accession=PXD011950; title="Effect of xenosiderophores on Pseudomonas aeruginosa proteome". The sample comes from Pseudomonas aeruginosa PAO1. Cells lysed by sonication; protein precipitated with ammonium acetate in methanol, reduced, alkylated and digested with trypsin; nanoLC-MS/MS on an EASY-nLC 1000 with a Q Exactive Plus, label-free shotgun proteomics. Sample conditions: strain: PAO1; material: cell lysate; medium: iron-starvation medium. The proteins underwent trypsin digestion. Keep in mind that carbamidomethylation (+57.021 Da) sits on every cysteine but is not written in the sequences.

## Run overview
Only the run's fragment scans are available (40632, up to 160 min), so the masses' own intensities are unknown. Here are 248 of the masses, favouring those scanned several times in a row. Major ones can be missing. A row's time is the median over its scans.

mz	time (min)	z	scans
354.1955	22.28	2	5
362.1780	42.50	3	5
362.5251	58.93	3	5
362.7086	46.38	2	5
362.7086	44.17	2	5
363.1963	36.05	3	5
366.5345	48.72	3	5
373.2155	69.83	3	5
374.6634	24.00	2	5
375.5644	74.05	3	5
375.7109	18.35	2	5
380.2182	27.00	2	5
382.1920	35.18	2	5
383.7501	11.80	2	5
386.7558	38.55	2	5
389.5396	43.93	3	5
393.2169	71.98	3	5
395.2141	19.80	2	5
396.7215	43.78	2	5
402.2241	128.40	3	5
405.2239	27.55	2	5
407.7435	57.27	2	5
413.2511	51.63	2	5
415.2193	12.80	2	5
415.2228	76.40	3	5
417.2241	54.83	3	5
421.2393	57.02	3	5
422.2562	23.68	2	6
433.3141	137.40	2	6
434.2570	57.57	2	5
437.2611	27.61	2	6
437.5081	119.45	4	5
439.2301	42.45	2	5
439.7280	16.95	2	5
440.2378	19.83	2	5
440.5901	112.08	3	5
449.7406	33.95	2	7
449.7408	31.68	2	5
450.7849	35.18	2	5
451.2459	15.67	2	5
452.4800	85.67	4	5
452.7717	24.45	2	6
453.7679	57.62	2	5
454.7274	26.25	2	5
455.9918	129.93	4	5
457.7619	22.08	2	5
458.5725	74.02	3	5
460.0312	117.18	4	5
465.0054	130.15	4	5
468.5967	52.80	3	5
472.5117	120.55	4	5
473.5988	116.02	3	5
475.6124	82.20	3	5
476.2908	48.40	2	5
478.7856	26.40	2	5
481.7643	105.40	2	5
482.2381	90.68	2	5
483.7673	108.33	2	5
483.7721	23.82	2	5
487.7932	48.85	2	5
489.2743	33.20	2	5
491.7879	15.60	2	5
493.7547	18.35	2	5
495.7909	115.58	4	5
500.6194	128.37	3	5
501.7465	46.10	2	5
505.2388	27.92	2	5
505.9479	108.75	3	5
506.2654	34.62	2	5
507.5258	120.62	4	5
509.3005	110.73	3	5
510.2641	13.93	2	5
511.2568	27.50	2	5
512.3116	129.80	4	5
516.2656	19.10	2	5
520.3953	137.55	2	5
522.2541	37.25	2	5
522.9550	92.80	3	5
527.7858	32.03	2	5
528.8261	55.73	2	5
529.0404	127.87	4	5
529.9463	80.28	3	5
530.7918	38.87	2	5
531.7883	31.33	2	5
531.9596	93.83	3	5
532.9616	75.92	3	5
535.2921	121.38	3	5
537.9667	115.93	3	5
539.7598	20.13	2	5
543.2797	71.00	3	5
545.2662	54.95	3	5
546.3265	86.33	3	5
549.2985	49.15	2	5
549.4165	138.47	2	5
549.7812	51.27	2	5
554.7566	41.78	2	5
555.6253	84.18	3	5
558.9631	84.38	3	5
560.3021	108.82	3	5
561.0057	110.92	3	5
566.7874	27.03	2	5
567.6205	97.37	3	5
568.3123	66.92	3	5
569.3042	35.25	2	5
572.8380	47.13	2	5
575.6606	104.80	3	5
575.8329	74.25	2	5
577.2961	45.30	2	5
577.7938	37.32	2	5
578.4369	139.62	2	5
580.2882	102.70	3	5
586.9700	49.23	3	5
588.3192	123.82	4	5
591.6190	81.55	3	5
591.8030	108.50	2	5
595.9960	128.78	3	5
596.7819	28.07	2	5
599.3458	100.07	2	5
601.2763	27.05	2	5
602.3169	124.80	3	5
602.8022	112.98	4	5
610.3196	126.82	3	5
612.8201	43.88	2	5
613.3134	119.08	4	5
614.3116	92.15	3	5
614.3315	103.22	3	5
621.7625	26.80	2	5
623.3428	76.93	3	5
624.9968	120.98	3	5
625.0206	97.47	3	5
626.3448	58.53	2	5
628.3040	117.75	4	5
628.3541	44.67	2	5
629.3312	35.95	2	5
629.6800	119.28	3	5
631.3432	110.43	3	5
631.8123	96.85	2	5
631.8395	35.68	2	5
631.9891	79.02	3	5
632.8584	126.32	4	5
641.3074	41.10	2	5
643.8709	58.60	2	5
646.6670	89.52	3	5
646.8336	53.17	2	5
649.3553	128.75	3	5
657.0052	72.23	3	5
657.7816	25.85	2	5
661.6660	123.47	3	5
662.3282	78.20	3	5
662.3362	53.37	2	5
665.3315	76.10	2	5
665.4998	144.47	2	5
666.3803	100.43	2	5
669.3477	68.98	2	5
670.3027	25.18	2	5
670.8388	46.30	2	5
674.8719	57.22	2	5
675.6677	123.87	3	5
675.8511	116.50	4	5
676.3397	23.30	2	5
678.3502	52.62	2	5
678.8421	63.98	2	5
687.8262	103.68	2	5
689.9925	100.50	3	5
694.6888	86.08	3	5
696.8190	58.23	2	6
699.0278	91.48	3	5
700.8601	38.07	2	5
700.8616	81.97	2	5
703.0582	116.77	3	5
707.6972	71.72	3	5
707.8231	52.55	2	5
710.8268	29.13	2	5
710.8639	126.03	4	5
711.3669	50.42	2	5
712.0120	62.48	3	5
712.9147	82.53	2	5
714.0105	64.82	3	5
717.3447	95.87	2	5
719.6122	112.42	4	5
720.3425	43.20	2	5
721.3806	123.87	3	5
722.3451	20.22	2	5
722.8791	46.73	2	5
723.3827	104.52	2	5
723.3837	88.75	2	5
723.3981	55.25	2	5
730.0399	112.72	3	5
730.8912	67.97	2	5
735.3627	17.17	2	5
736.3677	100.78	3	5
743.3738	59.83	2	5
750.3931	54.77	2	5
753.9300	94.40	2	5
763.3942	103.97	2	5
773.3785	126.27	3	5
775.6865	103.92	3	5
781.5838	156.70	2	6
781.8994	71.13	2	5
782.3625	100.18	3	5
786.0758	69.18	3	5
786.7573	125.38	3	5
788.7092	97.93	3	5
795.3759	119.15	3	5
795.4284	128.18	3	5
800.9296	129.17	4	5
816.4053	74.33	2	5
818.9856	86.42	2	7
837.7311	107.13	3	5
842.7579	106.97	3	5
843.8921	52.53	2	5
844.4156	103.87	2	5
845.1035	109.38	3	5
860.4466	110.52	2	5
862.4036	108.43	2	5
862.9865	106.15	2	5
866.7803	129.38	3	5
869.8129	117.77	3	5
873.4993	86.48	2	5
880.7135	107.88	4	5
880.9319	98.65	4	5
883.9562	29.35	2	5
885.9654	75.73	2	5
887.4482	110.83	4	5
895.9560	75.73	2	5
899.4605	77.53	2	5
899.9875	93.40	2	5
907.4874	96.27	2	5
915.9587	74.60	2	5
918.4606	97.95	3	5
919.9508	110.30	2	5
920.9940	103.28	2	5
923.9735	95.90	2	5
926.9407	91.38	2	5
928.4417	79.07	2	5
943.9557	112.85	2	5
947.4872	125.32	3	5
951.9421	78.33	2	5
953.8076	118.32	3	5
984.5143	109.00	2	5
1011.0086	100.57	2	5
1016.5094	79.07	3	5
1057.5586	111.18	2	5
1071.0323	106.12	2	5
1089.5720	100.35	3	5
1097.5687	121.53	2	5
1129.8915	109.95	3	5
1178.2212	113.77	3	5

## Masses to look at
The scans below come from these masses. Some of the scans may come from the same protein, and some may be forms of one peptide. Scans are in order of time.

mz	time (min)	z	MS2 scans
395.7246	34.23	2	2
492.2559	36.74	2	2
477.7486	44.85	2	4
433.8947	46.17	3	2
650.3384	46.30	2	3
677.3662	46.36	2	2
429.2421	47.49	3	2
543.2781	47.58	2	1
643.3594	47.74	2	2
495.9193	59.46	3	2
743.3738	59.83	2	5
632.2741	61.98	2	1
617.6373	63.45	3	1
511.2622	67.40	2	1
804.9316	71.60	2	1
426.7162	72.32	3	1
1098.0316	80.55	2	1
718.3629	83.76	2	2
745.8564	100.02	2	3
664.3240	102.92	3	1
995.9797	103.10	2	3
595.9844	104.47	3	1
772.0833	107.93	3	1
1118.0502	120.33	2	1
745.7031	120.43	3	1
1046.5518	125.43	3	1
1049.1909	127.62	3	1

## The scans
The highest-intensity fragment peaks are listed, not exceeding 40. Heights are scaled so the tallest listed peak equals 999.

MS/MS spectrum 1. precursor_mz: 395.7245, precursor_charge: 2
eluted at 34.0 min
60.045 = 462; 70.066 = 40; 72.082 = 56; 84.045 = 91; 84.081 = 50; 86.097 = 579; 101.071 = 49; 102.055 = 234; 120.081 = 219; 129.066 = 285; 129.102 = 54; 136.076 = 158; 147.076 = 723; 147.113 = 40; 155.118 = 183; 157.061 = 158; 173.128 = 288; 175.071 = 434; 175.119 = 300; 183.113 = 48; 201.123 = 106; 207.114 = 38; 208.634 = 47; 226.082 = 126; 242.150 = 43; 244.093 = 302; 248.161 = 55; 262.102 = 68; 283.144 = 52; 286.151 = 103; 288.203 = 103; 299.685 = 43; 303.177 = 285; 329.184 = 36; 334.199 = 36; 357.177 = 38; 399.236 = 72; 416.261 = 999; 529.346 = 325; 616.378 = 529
Marked peaks: 175.119: y1; 303.177: y2; 416.261: y3; 529.346: y4; 616.378: y5; 175.071: b2; 262.102: b3; 286.151: y2-NH3; 399.236: y3-NH3; 299.685: y5-H2O²⁺; 157.061: b2-H2O; 244.093: b3-H2O; 357.177: b4-H2O; 60.045: a1; 147.076: a2; 173.128: int. SI-CO; 183.113: int. SI-H2O; 201.123: int. SI; 242.150: int. IQ; 84.045: Imm-Q-NH3; 86.097: Imm-L/I; 101.071: Imm-Q
Ranking:
- SSSIIQR - 0.99

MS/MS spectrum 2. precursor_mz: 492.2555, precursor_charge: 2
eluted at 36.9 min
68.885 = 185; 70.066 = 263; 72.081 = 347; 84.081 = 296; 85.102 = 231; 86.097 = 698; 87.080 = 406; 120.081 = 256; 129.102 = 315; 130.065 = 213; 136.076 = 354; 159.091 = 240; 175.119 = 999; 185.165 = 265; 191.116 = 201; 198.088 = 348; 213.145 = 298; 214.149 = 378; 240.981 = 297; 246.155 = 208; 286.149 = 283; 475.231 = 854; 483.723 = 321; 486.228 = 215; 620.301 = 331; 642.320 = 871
Marked peaks: no ion series assigned
Ranking: not identified

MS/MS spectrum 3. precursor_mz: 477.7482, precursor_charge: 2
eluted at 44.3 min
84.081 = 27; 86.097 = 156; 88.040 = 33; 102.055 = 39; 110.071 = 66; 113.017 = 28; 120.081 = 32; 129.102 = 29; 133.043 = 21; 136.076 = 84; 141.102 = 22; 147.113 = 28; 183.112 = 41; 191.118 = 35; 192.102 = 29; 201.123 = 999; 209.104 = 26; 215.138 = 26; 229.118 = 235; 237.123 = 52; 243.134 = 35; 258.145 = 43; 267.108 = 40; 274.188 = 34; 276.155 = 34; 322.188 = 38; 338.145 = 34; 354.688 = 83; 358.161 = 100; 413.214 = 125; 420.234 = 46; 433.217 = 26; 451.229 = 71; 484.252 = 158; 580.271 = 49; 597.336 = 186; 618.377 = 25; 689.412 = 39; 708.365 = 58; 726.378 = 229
Marked peaks: 147.113: y1; 276.155: y2; 413.214: y3; 484.252: y4; 597.336: y5; 726.378: y6; 420.234: y7²⁺; 229.118: b2; 358.161: b3; 129.102: y1-H2O; 258.145: y2-H2O; 708.365: y6-H2O; 354.688: y6-H2O²⁺; 88.040: a1; 201.123: a2; 209.104: int. AH; 215.138: int. LE-CO; 243.134: int. LE; 267.108: int. HE; 322.188: int. LAH; 338.145: int. AHE; 451.229: int. ELAH; 84.081: Imm-K-NH3; 86.097: Imm-L/I; 102.055: Imm-E; 110.071: Imm-H
Ranking:
- DLELAHEK - 0.99

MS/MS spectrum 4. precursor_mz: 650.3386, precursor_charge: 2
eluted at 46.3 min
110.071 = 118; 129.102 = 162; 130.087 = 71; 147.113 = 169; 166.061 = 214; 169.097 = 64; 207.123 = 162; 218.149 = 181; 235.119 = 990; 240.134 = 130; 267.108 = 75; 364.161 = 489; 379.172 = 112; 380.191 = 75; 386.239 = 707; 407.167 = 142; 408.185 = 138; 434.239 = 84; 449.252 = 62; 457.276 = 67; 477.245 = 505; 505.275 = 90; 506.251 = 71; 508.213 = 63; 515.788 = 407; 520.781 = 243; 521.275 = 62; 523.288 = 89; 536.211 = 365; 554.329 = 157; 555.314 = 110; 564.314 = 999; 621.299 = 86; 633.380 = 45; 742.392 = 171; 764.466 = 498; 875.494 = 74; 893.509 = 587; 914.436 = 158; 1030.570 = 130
Marked peaks: 147.113: y1; 218.149: y2; 386.239: y4; 457.276: y5; 554.329: y6; 764.466: y8; 893.509: y9; 1030.570: y10; 515.788: y10²⁺; 564.314: y11²⁺; 407.167: b4; 536.211: b5; 914.436: b9; 506.251: b10²⁺; 129.102: y1-H2O; 130.087: y1-NH3; 875.494: y9-H2O; 555.314: y11-H2O²⁺; 379.172: a4; 508.213: a5; 169.097: int. PA; 207.123: int. PH-CO; 235.119: int. PH; 240.134: int. APA; 267.108: int. HE; 364.161: int. PHE; 380.191: int. HEL; 434.239: int. PPAPA; 477.245: int. PHEL; 505.275: int. PPAPAA; 110.071: Imm-H
Ranking:
- GDPHELPPAPAAK - 0.98

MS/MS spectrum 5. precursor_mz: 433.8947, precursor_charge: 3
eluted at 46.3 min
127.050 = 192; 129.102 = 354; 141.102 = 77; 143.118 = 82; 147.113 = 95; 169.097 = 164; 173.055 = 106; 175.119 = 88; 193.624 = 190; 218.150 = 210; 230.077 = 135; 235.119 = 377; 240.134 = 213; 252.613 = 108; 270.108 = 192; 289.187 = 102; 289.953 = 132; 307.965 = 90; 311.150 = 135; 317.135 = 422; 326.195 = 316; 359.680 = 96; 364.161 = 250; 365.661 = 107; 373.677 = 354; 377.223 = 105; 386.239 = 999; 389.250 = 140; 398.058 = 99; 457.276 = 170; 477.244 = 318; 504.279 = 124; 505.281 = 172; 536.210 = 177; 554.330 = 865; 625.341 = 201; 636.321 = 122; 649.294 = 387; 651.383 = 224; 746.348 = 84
Same neutral mass as scan 4, at another charge and at about the same time. Recurring here: scan 4's b5, y1, y2, y4, y5 and y6.
Marked peaks: 147.113: y1; 218.150: y2; 289.187: y3; 386.239: y4; 193.624: y4²⁺; 457.276: y5; 554.330: y6; 651.383: y7; 326.195: y7²⁺; 173.055: b2; 270.108: b3; 536.210: b5; 649.294: b6; 746.348: b7; 373.677: b7²⁺; 129.102: y1-H2O; 141.102: int. PA-CO; 169.097: int. PA; 235.119: int. PH; 240.134: int. APA; 364.161: int. PHE; 477.244: int. PHEL
Ranking:
- GDPHELPPAPAAK - 0.99

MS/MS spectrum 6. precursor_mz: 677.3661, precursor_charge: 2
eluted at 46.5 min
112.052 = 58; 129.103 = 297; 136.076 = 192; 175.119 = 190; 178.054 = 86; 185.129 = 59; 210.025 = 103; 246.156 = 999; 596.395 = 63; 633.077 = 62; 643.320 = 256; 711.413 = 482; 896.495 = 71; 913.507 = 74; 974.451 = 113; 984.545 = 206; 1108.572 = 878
Marked peaks: 175.119: y1; 246.156: y2; 643.320: y6; 185.129: b2; 596.395: b6; 711.413: b7; 896.495: b9; 1108.572: b11
Ranking:
- AIAAIRDGQPDAR - 0.99

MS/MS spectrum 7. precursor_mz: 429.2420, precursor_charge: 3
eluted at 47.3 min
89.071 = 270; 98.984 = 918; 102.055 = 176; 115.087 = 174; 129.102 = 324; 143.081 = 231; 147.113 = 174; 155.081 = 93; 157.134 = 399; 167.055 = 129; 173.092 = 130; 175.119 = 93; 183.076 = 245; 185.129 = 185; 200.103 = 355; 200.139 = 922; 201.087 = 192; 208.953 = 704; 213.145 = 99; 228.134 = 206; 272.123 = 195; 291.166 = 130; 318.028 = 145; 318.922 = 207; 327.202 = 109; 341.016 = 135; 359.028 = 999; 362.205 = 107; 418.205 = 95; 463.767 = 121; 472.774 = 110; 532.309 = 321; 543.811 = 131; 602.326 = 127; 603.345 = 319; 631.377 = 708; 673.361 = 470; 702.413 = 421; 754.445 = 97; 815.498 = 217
Marked peaks: 147.113: y1; 603.345: y5; 702.413: y6; 815.498: y7; 472.774: y8²⁺; 543.811: y10²⁺; 200.103: b2; 129.102: y1-H2O; 463.767: y8-H2O²⁺; 183.076: b2-NH3; 102.055: Imm-E
Ranking:
- AQAAEIVEQAKK - 0.99
Probable second peptide in the scan: AIAAIEGGR [z=2] - 175.119: y1; 185.129: b2; 327.202: b4; 418.205: y4; 602.326: y6; 673.361: y7

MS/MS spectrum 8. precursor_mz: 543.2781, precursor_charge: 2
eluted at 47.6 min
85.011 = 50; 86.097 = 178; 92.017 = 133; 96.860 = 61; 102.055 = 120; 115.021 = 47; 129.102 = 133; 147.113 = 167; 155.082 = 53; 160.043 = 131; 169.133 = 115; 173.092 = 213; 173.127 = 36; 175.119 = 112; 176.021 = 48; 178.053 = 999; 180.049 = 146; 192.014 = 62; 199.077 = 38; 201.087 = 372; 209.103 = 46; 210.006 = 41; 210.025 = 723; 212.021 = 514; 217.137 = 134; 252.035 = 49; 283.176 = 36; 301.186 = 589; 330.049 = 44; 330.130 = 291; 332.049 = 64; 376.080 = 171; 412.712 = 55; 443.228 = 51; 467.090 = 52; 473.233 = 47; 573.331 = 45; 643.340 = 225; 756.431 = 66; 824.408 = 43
Marked peaks: 147.113: y1; 301.186: y3; 473.233: y5; 643.340: y7; 756.431: y8; 201.087: b2; 330.130: b3; 129.102: y1-H2O; 283.176: y3-H2O; 173.092: a2; 86.097: Imm-L/I; 102.055: Imm-E
Ranking:
- AEELVAGDPGK - 0.99

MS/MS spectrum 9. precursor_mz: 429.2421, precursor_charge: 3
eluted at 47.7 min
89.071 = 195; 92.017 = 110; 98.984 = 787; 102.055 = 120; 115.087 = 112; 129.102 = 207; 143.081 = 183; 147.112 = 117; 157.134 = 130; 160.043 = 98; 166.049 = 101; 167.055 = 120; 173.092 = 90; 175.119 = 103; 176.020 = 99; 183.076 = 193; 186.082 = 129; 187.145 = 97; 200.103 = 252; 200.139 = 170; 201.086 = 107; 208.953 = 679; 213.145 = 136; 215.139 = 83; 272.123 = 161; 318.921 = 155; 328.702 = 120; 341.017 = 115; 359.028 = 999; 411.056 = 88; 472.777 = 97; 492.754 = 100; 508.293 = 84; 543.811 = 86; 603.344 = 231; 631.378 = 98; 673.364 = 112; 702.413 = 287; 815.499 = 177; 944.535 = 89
The same precursor as scan 7 and at about the same time. The peaks in common include scan 7's b2, y1, y5, y6, y7, y8²⁺ and y10²⁺.
Marked peaks: 147.112: y1; 603.344: y5; 702.413: y6; 815.499: y7; 944.535: y8; 472.777: y8²⁺; 508.293: y9²⁺; 543.811: y10²⁺; 200.103: b2; 129.102: y1-H2O; 183.076: b2-NH3; 272.123: int. AAE; 102.055: Imm-E
Ranking:
- AQAAEIVEQAKK - 0.99

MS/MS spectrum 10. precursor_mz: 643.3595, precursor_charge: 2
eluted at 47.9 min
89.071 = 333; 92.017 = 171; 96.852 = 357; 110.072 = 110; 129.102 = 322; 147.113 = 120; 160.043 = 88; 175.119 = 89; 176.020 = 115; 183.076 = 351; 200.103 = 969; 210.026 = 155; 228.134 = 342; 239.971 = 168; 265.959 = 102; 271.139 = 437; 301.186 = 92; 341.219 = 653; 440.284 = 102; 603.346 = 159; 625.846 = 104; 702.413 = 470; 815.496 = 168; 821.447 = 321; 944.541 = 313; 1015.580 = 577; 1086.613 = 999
The same neutral mass as scan 9, in a different charge state and at about the same time. The peaks in common include that scan's b2, y1, y5, y6, y7 and y8.
Marked peaks: 147.113: y1; 603.346: y5; 702.413: y6; 815.496: y7; 944.541: y8; 1015.580: y9; 1086.613: y10; 200.103: b2; 271.139: b3; 129.102: y1-H2O; 183.076: b2-NH3
Ranking:
- AQAAEIVEQAKK - 0.99

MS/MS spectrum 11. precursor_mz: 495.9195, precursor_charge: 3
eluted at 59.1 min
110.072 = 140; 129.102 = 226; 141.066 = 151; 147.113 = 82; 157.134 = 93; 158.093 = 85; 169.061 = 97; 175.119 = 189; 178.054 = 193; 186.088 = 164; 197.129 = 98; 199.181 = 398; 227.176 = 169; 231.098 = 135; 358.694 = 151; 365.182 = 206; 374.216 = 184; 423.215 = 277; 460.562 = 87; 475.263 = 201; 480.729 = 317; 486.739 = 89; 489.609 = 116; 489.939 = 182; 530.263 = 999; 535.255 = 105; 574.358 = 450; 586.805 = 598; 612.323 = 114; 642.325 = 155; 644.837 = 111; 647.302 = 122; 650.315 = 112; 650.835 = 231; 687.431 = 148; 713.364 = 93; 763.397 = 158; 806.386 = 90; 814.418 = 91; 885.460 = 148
Marked peaks: 175.119: y1; 374.216: y3; 358.694: y6²⁺; 423.215: y7²⁺; 480.729: y8²⁺; 530.263: y9²⁺; 586.805: y10²⁺; 650.835: y11²⁺; 186.088: b2; 642.325: y11-NH3²⁺; 169.061: b2-NH3; 158.093: a2
Ranking:
- ANQIVDEARDQAR - 0.99

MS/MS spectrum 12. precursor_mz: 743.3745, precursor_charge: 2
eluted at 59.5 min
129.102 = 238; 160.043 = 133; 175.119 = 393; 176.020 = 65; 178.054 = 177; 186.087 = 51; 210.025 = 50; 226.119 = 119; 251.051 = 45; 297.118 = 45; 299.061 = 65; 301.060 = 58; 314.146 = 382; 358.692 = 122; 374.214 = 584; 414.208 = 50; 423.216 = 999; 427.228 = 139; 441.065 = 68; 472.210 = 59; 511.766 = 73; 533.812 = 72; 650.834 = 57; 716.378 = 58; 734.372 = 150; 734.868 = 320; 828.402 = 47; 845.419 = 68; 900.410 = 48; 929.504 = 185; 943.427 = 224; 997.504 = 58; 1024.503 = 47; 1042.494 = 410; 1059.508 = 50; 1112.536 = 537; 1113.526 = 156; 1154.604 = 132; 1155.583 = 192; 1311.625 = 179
Same neutral mass as scan 11, at another charge and at about the same time. Recurring here: that scan's b2, y1, y3, y6²⁺, y7²⁺ and y11²⁺.
Marked peaks: 175.119: y1; 374.214: y3; 716.378: y6; 358.692: y6²⁺; 845.419: y7; 423.216: y7²⁺; 1059.508: y9; 650.834: y11²⁺; 186.087: b2; 314.146: b3; 427.228: b4; 997.504: b9; 1112.536: b10; 1311.625: b12; 472.210: y4-NH3; 828.402: y7-NH3; 414.208: y7-H2O²⁺; 943.427: y8-NH3; 1042.494: y9-NH3; 1154.604: y10-H2O; 1155.583: y10-NH3; 297.118: b3-NH3; 734.372: p-H2O²⁺; 734.868: p-NH3²⁺
Ranking:
- ANQIVDEARDQAR - 0.99

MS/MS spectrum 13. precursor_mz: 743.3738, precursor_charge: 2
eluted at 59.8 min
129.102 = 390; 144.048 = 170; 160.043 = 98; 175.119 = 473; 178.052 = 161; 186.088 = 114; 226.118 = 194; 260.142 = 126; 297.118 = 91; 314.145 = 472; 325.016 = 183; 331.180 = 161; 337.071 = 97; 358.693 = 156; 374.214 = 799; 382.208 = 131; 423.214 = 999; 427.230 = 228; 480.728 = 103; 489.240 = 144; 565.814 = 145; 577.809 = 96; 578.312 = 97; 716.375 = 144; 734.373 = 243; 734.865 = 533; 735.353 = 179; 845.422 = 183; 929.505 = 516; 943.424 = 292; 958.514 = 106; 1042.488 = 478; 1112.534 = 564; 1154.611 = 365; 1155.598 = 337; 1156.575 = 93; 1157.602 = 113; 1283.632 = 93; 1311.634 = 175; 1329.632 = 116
Same precursor as scan 12 and at about the same time. Shared peaks include that scan's b10, b12, y1, y3, y6, y6²⁺, y7 and y7²⁺.
Marked peaks: 175.119: y1; 374.214: y3; 489.240: y4; 716.375: y6; 358.693: y6²⁺; 845.422: y7; 423.214: y7²⁺; 480.728: y8²⁺; 186.088: b2; 314.145: b3; 427.230: b4; 1112.534: b10; 1311.634: b12; 943.424: y8-NH3; 1042.488: y9-NH3; 1283.632: y11-NH3; 297.118: b3-NH3; 734.373: p-H2O²⁺; 734.865: p-NH3²⁺
Ranking:
- ANQIVDEARDQAR - 0.99

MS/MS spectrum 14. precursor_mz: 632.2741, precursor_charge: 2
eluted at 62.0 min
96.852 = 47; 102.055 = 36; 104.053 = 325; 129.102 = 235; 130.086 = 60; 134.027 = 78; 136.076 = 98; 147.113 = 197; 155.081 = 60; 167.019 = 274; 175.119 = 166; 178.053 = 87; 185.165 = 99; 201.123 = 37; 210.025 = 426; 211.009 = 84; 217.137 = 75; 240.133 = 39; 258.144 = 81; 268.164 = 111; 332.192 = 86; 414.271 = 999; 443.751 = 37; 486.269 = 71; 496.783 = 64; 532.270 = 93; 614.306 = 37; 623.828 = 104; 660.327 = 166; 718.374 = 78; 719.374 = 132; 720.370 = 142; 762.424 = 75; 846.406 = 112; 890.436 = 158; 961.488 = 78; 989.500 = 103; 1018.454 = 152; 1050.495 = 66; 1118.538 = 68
Marked peaks: 147.113: y1; 332.192: y3; 532.270: y5; 660.327: y6; 846.406: y7; 1018.454: y9; 129.102: y1-H2O; 130.086: y1-NH3; 258.144: y2-NH3; 102.055: Imm-E; 104.053: Imm-M
Ranking:
- GGMGDWQAEGQK - 0.99

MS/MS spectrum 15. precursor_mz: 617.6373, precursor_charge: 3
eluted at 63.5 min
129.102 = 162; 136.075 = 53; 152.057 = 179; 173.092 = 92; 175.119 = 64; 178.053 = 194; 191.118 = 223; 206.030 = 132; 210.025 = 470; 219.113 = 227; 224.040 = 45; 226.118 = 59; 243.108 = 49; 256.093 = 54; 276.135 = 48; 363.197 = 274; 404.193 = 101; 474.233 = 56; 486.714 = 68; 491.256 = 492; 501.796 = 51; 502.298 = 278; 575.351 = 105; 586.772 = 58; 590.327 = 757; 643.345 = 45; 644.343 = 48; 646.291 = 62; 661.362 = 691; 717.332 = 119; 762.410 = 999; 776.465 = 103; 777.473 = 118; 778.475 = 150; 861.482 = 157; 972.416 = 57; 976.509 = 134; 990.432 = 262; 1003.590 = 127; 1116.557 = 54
Marked peaks: 175.119: y1; 363.197: y3; 491.256: y4; 590.327: y5; 661.362: y6; 762.410: y7; 861.482: y8; 976.509: y9; 219.113: b2; 276.135: b3; 404.193: b4; 646.291: b7; 717.332: b8; 990.432: b11; 474.233: y4-NH3; 643.345: y6-H2O; 644.343: y6-NH3; 1116.557: y11-H2O; 972.416: b11-H2O; 191.118: a2; 173.092: int. TA; 243.108: int. GQG
Ranking:
- FAGQGGQAGTDVTAVQSTR - 0.99

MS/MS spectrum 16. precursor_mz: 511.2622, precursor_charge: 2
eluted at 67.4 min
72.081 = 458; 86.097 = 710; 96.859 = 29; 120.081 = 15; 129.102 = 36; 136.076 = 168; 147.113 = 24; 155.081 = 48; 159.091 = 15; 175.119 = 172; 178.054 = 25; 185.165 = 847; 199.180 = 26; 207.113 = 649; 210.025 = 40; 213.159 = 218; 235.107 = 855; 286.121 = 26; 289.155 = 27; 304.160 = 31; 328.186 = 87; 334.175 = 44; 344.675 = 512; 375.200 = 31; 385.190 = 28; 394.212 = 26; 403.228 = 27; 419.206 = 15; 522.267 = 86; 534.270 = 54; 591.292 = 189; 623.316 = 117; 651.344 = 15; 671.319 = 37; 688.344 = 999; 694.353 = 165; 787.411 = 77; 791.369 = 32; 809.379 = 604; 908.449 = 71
Marked peaks: 175.119: y1; 304.160: y2; 403.228: y3; 534.270: y4; 591.292: y5; 688.344: y6; 344.675: y6²⁺; 787.411: y7; 394.212: y7²⁺; 235.107: b2; 334.175: b3; 671.319: y6-NH3; 207.113: a2; 155.081: int. PG; 286.121: int. PGM; 385.190: int. VPGM; 72.081: Imm-V; 136.076: Imm-Y
Ranking:
- AYVPGMVER - 0.99

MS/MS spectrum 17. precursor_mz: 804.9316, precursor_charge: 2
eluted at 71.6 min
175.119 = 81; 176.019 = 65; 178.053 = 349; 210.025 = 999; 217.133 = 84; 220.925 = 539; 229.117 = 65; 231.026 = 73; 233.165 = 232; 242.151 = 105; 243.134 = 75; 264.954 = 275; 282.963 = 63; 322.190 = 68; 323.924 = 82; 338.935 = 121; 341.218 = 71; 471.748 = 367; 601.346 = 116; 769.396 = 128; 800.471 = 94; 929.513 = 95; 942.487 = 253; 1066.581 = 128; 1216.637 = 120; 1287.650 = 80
Marked peaks: 175.119: y1; 601.346: y5; 800.471: y7; 929.513: y8; 1066.581: y9; 229.117: b2
Ranking:
- DLELAHEKAGQQLR with an M+1 precursor - 0.90

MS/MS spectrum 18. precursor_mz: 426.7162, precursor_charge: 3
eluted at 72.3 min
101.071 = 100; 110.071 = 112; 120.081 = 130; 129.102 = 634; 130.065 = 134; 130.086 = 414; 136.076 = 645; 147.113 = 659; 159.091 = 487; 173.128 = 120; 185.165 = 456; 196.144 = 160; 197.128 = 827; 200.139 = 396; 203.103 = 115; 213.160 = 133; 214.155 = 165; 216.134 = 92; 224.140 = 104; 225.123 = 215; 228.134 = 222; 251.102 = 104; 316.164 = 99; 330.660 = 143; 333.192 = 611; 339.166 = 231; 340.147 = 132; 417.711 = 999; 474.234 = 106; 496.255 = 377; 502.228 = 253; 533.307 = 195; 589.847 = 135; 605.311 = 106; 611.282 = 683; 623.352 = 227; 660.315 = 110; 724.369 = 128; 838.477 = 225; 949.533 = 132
Marked peaks: no ion series assigned
Ranking: no confident match

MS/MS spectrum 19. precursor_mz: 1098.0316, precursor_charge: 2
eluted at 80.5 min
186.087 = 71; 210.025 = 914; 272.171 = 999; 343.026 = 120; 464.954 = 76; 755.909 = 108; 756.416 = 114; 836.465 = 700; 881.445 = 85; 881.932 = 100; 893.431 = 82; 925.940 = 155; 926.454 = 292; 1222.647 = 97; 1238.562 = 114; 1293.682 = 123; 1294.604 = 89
Marked peaks: 272.171: y2; 836.465: y8; 1222.647: y12; 1293.682: y13; 186.087: b2
Ranking:
- GQVQSCGGQASGELPPLAADPR - 0.60
- anything else - 0.40

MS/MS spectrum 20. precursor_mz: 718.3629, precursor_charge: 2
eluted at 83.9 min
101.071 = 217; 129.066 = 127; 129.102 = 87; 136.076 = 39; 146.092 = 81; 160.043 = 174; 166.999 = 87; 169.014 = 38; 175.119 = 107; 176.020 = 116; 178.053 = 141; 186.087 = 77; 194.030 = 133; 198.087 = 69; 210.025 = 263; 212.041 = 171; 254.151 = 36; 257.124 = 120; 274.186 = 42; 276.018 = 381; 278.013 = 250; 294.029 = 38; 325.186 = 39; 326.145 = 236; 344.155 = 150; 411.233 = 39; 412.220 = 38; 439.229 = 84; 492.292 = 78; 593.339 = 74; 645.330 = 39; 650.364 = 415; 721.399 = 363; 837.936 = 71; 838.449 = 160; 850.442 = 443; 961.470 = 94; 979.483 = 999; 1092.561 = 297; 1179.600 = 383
Marked peaks: 175.119: y1; 274.186: y2; 492.292: y4; 593.339: y5; 650.364: y6; 721.399: y7; 850.442: y8; 979.483: y9; 1092.561: y10; 1179.600: y11; 129.066: b2; 257.124: b3; 344.155: b4; 961.470: y9-H2O; 645.330: y12-H2O²⁺; 326.145: b4-H2O; 439.229: b5-H2O; 101.071: a2; 186.087: int. GQ
Ranking:
- AGQSIEEAGTAFVR - 0.99

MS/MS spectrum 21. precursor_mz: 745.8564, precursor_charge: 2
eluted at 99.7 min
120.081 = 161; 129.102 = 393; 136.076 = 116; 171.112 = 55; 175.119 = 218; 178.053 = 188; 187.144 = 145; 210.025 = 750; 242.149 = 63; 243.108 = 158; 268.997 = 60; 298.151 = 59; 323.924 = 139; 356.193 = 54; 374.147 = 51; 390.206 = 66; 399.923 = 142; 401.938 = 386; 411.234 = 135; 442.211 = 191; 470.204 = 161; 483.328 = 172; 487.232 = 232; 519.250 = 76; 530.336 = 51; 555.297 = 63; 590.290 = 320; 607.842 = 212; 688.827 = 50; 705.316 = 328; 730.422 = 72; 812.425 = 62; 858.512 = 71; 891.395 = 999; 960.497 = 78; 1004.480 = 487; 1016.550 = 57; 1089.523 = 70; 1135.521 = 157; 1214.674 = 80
Marked peaks: 175.119: y1; 390.206: y4; 519.250: y5; 590.290: y6; 705.316: y7; 891.395: y8; 1004.480: y9; 1135.521: y10; 171.112: b2; 242.149: b3; 356.193: b4; 487.232: b5; 470.204: b5-NH3; 243.108: int. GAN; 374.147: int. GANM
Ranking:
- IGANMIWDAEASGR - 0.99

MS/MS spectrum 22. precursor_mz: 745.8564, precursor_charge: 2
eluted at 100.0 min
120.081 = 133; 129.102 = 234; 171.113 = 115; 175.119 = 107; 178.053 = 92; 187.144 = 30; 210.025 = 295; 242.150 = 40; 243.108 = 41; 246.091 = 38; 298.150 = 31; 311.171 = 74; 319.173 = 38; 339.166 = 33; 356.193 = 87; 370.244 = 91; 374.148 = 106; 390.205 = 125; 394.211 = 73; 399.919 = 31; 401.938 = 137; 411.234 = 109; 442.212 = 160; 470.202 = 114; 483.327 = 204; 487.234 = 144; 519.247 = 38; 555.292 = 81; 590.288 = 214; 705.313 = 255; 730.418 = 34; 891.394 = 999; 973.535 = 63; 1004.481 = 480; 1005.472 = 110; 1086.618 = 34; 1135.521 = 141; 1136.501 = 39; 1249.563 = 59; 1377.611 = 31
The same precursor as scan 21 and at about the same time. Shared peaks include that scan's y1, y4, y5, y6, y7, y8, y9 and y10.
Marked peaks: 175.119: y1; 319.173: y3; 390.205: y4; 519.247: y5; 590.288: y6; 705.313: y7; 891.394: y8; 1004.481: y9; 1135.521: y10; 1249.563: y11; 1377.611: y13; 171.113: b2; 242.150: b3; 356.193: b4; 487.234: b5; 339.166: b4-NH3; 470.202: b5-NH3; 243.108: int. GAN; 246.091: int. NM; 374.148: int. GANM
Ranking:
- IGANMIWDAEASGR - 0.99

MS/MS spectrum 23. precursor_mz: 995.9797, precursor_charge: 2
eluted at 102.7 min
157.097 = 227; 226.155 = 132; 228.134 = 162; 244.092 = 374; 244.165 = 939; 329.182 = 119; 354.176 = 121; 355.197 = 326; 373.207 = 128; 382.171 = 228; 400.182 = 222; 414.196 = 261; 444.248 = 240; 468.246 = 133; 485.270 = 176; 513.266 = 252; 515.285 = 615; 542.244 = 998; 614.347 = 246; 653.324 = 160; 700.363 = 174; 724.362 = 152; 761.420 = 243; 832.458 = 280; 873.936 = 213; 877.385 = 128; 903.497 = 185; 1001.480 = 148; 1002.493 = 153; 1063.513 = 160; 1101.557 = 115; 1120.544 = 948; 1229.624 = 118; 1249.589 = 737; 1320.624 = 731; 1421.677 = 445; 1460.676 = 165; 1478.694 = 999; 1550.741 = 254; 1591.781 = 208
Marked peaks: 244.165: y2; 373.207: y3; 444.248: y4; 515.285: y5; 614.347: y6; 761.420: y7; 832.458: y8; 903.497: y9; 1063.513: y10; 1120.544: y11; 1249.589: y12; 1320.624: y13; 1421.677: y14; 1478.694: y15; 1591.781: y16; 157.097: b2; 228.134: b3; 400.182: b5; 513.266: b6; 226.155: y2-H2O; 355.197: y3-H2O; 1460.676: y15-H2O; 382.171: b5-H2O; 653.324: b8-H2O; 724.362: b9-H2O; 485.270: a6; 244.092: int. AGD
Ranking:
- GVAGDLGTAEGCAAFVAAEPK - 0.99

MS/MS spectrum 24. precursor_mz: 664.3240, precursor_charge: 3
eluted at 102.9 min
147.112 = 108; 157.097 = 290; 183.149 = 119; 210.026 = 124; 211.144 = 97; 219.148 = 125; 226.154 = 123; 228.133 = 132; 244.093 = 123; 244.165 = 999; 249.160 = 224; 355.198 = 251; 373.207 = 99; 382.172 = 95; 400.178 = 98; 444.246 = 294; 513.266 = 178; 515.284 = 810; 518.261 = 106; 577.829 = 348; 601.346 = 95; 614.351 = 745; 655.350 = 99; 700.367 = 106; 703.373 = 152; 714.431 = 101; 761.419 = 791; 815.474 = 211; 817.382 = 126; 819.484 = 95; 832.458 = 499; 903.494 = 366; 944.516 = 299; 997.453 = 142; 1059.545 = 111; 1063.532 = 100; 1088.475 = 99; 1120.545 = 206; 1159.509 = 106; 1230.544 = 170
The same neutral mass as scan 23, at another charge and at about the same time. Shared peaks include that scan's y4, y5, y6, y7, y8, y9, y10 and y11.
Marked peaks: 147.112: y1; 244.165: y2; 373.207: y3; 444.246: y4; 515.284: y5; 614.351: y6; 761.419: y7; 832.458: y8; 903.494: y9; 1063.532: y10; 1120.545: y11; 157.097: b2; 228.133: b3; 400.178: b5; 513.266: b6; 1088.475: b12; 1159.509: b13; 1230.544: b14; 226.154: y2-H2O; 355.198: y3-H2O; 382.172: b5-H2O; 244.093: int. AGD
Ranking:
- GVAGDLGTAEGCAAFVAAEPK - 0.99

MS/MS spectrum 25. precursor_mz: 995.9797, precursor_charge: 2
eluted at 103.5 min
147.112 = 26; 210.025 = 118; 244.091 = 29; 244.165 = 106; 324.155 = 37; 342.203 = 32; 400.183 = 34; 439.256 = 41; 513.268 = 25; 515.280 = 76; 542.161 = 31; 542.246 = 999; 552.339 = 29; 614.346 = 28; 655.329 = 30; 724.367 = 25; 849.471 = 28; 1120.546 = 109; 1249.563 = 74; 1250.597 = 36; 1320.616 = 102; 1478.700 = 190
Same precursor as scan 23. Shared peaks include scan 23's b5, b6, y2, y5, y6, y11, y13 and y15.
Marked peaks: 147.112: y1; 244.165: y2; 515.280: y5; 614.346: y6; 1120.546: y11; 1320.616: y13; 1478.700: y15; 400.183: b5; 513.268: b6; 724.367: b9-H2O; 244.091: int. AGD
Ranking:
- GVAGDLGTAEGCAAFVAAEPK - 0.90

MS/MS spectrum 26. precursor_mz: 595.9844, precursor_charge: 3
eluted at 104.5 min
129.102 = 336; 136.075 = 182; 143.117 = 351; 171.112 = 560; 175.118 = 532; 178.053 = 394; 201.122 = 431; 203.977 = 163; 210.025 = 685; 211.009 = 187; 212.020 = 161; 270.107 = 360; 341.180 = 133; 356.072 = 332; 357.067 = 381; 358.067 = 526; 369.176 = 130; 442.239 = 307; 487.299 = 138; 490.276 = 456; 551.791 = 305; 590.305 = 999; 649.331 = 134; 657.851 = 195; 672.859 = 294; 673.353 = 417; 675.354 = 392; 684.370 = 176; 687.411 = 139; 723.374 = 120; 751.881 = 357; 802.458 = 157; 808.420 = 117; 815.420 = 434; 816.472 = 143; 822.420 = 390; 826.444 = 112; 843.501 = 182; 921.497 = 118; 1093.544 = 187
Marked peaks: no ion series assigned
Ranking: no reliable match

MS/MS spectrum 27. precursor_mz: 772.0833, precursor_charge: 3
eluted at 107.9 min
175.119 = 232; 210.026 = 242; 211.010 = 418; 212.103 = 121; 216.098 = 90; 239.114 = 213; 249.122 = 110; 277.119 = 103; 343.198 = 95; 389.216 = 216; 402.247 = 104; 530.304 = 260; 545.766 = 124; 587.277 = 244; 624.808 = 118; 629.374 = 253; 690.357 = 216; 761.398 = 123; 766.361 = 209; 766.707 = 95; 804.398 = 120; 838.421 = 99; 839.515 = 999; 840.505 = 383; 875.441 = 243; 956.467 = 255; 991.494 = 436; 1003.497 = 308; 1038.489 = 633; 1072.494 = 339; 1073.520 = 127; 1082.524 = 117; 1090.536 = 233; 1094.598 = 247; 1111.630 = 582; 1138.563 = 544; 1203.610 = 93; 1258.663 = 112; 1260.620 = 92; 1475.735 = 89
Marked peaks: 175.119: y1; 402.247: y3; 530.304: y4; 629.374: y5; 839.515: y7; 1111.630: y10; 690.357: b6; 804.398: b7; 875.441: b8; 1003.497: b9; 1090.536: b10; 545.766: b10²⁺; 1203.610: b11; 1260.620: b12; 1475.735: b14; 1094.598: y10-NH3; 1073.520: b10-NH3; 216.098: int. QS
Ranking:
- SRIFADNAQSIGNTPLVQINR - 0.99

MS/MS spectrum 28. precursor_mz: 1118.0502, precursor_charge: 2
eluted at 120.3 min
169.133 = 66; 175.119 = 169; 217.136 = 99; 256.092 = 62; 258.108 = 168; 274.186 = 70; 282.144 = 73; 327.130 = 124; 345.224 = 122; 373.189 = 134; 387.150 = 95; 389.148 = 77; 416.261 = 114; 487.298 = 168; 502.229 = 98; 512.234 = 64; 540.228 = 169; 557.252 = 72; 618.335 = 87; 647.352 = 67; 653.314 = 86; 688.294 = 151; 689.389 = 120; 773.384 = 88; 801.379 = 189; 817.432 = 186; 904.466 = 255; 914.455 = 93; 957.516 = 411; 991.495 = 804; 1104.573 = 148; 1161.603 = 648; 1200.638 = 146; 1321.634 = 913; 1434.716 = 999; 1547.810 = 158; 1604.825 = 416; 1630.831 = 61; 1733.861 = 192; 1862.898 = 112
Marked peaks: 175.119: y1; 274.186: y2; 345.224: y3; 416.261: y4; 487.298: y5; 618.335: y6; 817.432: y9; 904.466: y10; 991.495: y11; 1104.573: y12; 1161.603: y13; 1321.634: y14; 1434.716: y15; 1547.810: y16; 1604.825: y17; 1733.861: y18; 1862.898: y19; 373.189: b3; 502.229: b4; 688.294: b6; 801.379: b7; 914.455: b8; 217.136: a2; 773.384: a7; 258.108: int. QE; 387.150: int. QEE; 389.148: int. MQE
Ranking:
- LMQEEGILCGISSGAAMAAAVR - 0.99

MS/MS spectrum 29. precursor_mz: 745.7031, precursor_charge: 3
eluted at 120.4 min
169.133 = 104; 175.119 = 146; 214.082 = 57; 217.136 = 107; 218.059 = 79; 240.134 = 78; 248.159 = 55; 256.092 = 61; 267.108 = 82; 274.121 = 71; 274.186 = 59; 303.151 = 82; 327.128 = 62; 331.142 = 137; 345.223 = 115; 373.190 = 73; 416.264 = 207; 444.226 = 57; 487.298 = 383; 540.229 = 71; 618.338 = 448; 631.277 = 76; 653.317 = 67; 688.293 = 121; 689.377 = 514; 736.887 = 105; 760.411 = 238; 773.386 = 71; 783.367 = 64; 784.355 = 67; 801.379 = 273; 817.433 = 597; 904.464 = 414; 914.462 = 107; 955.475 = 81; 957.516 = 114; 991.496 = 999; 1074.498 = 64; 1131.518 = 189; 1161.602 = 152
Same neutral mass as scan 28, at another charge and at about the same time. Shared peaks include that scan's y3, y4, y5, y6, y9, y10, y11 and y13.
Marked peaks: 175.119: y1; 274.186: y2; 345.223: y3; 416.264: y4; 487.298: y5; 618.338: y6; 689.377: y7; 760.411: y8; 817.433: y9; 904.464: y10; 991.496: y11; 1161.602: y13; 373.190: b3; 631.277: b5; 688.293: b6; 801.379: b7; 914.462: b8; 1074.498: b9; 1131.518: b10; 444.226: y10-NH3²⁺; 783.367: b7-H2O; 784.355: b7-NH3; 217.136: a2; 773.386: a7; 218.059: int. CG; 274.121: int. LC; 331.142: int. LCG
Ranking:
- LMQEEGILCGISSGAAMAAAVR - 0.99

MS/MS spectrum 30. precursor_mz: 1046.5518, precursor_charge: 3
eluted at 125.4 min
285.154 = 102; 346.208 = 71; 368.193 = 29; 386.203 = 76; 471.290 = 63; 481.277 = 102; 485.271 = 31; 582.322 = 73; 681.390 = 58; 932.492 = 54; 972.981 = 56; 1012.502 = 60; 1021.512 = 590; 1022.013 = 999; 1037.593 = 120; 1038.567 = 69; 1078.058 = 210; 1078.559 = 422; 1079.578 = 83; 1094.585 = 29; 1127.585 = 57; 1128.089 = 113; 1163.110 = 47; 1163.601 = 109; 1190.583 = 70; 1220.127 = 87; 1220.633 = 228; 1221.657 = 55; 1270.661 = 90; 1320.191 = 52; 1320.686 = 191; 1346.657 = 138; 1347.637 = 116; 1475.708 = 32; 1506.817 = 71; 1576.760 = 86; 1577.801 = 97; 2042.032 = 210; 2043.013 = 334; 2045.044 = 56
Marked peaks: 346.208: y3; 1190.583: y10; 1346.657: y12; 1475.708: y13; 1576.760: y14; 972.981: y18²⁺; 2042.032: y19; 1021.512: y19²⁺; 1078.058: y20²⁺; 1127.585: y21²⁺; 1163.110: y22²⁺; 1220.127: y23²⁺; 1320.191: y25²⁺; 1012.502: y19-H2O²⁺; 481.277: b6-H2O; 582.322: b7-H2O; 681.390: b8-H2O; 285.154: int. VNA; 386.203: int. TVNA; 1022.013: y19²⁺ iso1; 1078.559: y20²⁺ iso1; 1128.089: y21²⁺ iso1; 1220.633: y23²⁺ iso1
Ranking:
- LAGTGVTVNAVLPGPTLTEGVAEMLREDAQK - 0.90

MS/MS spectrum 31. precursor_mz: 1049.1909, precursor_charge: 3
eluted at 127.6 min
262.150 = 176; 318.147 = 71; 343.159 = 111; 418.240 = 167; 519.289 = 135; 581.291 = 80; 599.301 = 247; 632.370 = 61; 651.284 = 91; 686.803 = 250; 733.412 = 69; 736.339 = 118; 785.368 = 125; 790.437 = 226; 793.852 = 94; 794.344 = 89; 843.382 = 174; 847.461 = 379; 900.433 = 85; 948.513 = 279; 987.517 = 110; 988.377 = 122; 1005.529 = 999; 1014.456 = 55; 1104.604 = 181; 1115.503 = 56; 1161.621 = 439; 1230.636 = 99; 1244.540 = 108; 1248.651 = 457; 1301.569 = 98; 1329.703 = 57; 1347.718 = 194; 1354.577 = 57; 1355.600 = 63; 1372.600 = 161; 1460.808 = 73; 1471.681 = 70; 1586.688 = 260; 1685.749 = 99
Marked peaks: 262.150: y2; 418.240: y4; 519.289: y5; 632.370: y6; 733.412: y7; 790.437: y8; 847.461: y9; 948.513: y10; 1005.529: y11; 1104.604: y12; 1161.621: y13; 1248.651: y14; 1347.718: y15; 1460.808: y16; 599.301: b6; 785.368: b7; 1014.456: b9; 1115.503: b10; 1244.540: b11; 1301.569: b12; 1372.600: b13; 1471.681: b14; 1586.688: b15; 1685.749: b16; 987.517: y11-H2O; 1230.636: y14-H2O; 1329.703: y15-H2O; 581.291: b6-H2O; 1354.577: b13-H2O; 343.159: int. GAVD
Ranking:
- TTGPEIWNDTEGAVDVLVSGVGTGGTLTGVSR - 0.99

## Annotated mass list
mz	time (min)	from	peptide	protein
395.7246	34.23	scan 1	SSSIIQR	Probable short-chain dehydrogenase (Q9I400)
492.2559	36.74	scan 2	unlabelled	-
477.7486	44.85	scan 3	DLELAHEK	atpF
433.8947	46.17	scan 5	GDPHELPPAPAAK	Probable transporter (Q9HWG8)
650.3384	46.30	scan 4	GDPHELPPAPAAK	Probable transporter (Q9HWG8)
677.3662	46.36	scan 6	AIAAIRDGQPDAR	Probable short-chain dehydrogenase (Q9I400) (or a close relative)
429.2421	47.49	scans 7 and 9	AQAAEIVEQAKK	atpF
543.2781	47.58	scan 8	AEELVAGDPGK	cysK
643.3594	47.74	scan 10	AQAAEIVEQAKK	atpF
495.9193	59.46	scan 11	ANQIVDEARDQAR	atpF
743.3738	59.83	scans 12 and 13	ANQIVDEARDQAR	atpF
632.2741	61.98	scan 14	GGMGDWQAEGQK	SCP domain-containing protein (Q9I4J6)
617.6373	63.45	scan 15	FAGQGGQAGTDVTAVQSTR	Probable transporter (Q9HWG8)
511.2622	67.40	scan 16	AYVPGMVER	Probable short-chain dehydrogenase (Q9I400)
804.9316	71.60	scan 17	DLELAHEKAGQQLR with an M+1 precursor	atpF
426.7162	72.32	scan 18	unlabelled	-
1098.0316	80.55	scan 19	GQVQSCGGQASGELPPLAADPR (uncertain)	SCP domain-containing protein (Q9I4J6), if the peptide is right
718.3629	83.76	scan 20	AGQSIEEAGTAFVR	Probable short-chain dehydrogenase (Q9I400)
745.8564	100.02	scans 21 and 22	IGANMIWDAEASGR	cysK
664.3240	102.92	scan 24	GVAGDLGTAEGCAAFVAAEPK	Probable short-chain dehydrogenase (Q9I400)
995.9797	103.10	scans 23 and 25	GVAGDLGTAEGCAAFVAAEPK	Probable short-chain dehydrogenase (Q9I400)
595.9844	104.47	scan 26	unlabelled	-
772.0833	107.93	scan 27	SRIFADNAQSIGNTPLVQINR	cysK
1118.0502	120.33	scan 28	LMQEEGILCGISSGAAMAAAVR	cysK
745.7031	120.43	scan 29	LMQEEGILCGISSGAAMAAAVR	cysK
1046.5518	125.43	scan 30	LAGTGVTVNAVLPGPTLTEGVAEMLREDAQK	Probable short-chain dehydrogenase (Q9I400)
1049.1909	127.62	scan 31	TTGPEIWNDTEGAVDVLVSGVGTGGTLTGVSR	cysK

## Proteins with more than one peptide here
- Scans 1, 6, 16, 20, 23, 24, 25 and 30: 6 peptides of Probable short-chain dehydrogenase (PA1344, Q9I400). These scans cover residues 47-59, 62-82, 123-131, 172-216 and 220-226 of its 264 residues. 1 of the peptides could also come from a close relative.
- Scans 3, 7, 9, 10, 11, 12, 13 and 17: 4 peptides of ATP synthase subunit b (atpF, Q9HT16). These scans cover residues 53-66, 70-81 and 83-95 of its 156 residues.
- Scans 4, 5 and 15: 2 peptides of Probable transporter (PA4218, Q9HWG8). These scans cover residues 194-206 and 339-357 of its 414 residues.
- Scans 8, 21, 22, 27, 28, 29 and 31: 5 peptides of Cysteine synthase (cysK, Q9I0D3). These scans cover residues 2-22, 47-60, 129-139, 158-189 and 263-284 of its 324 residues.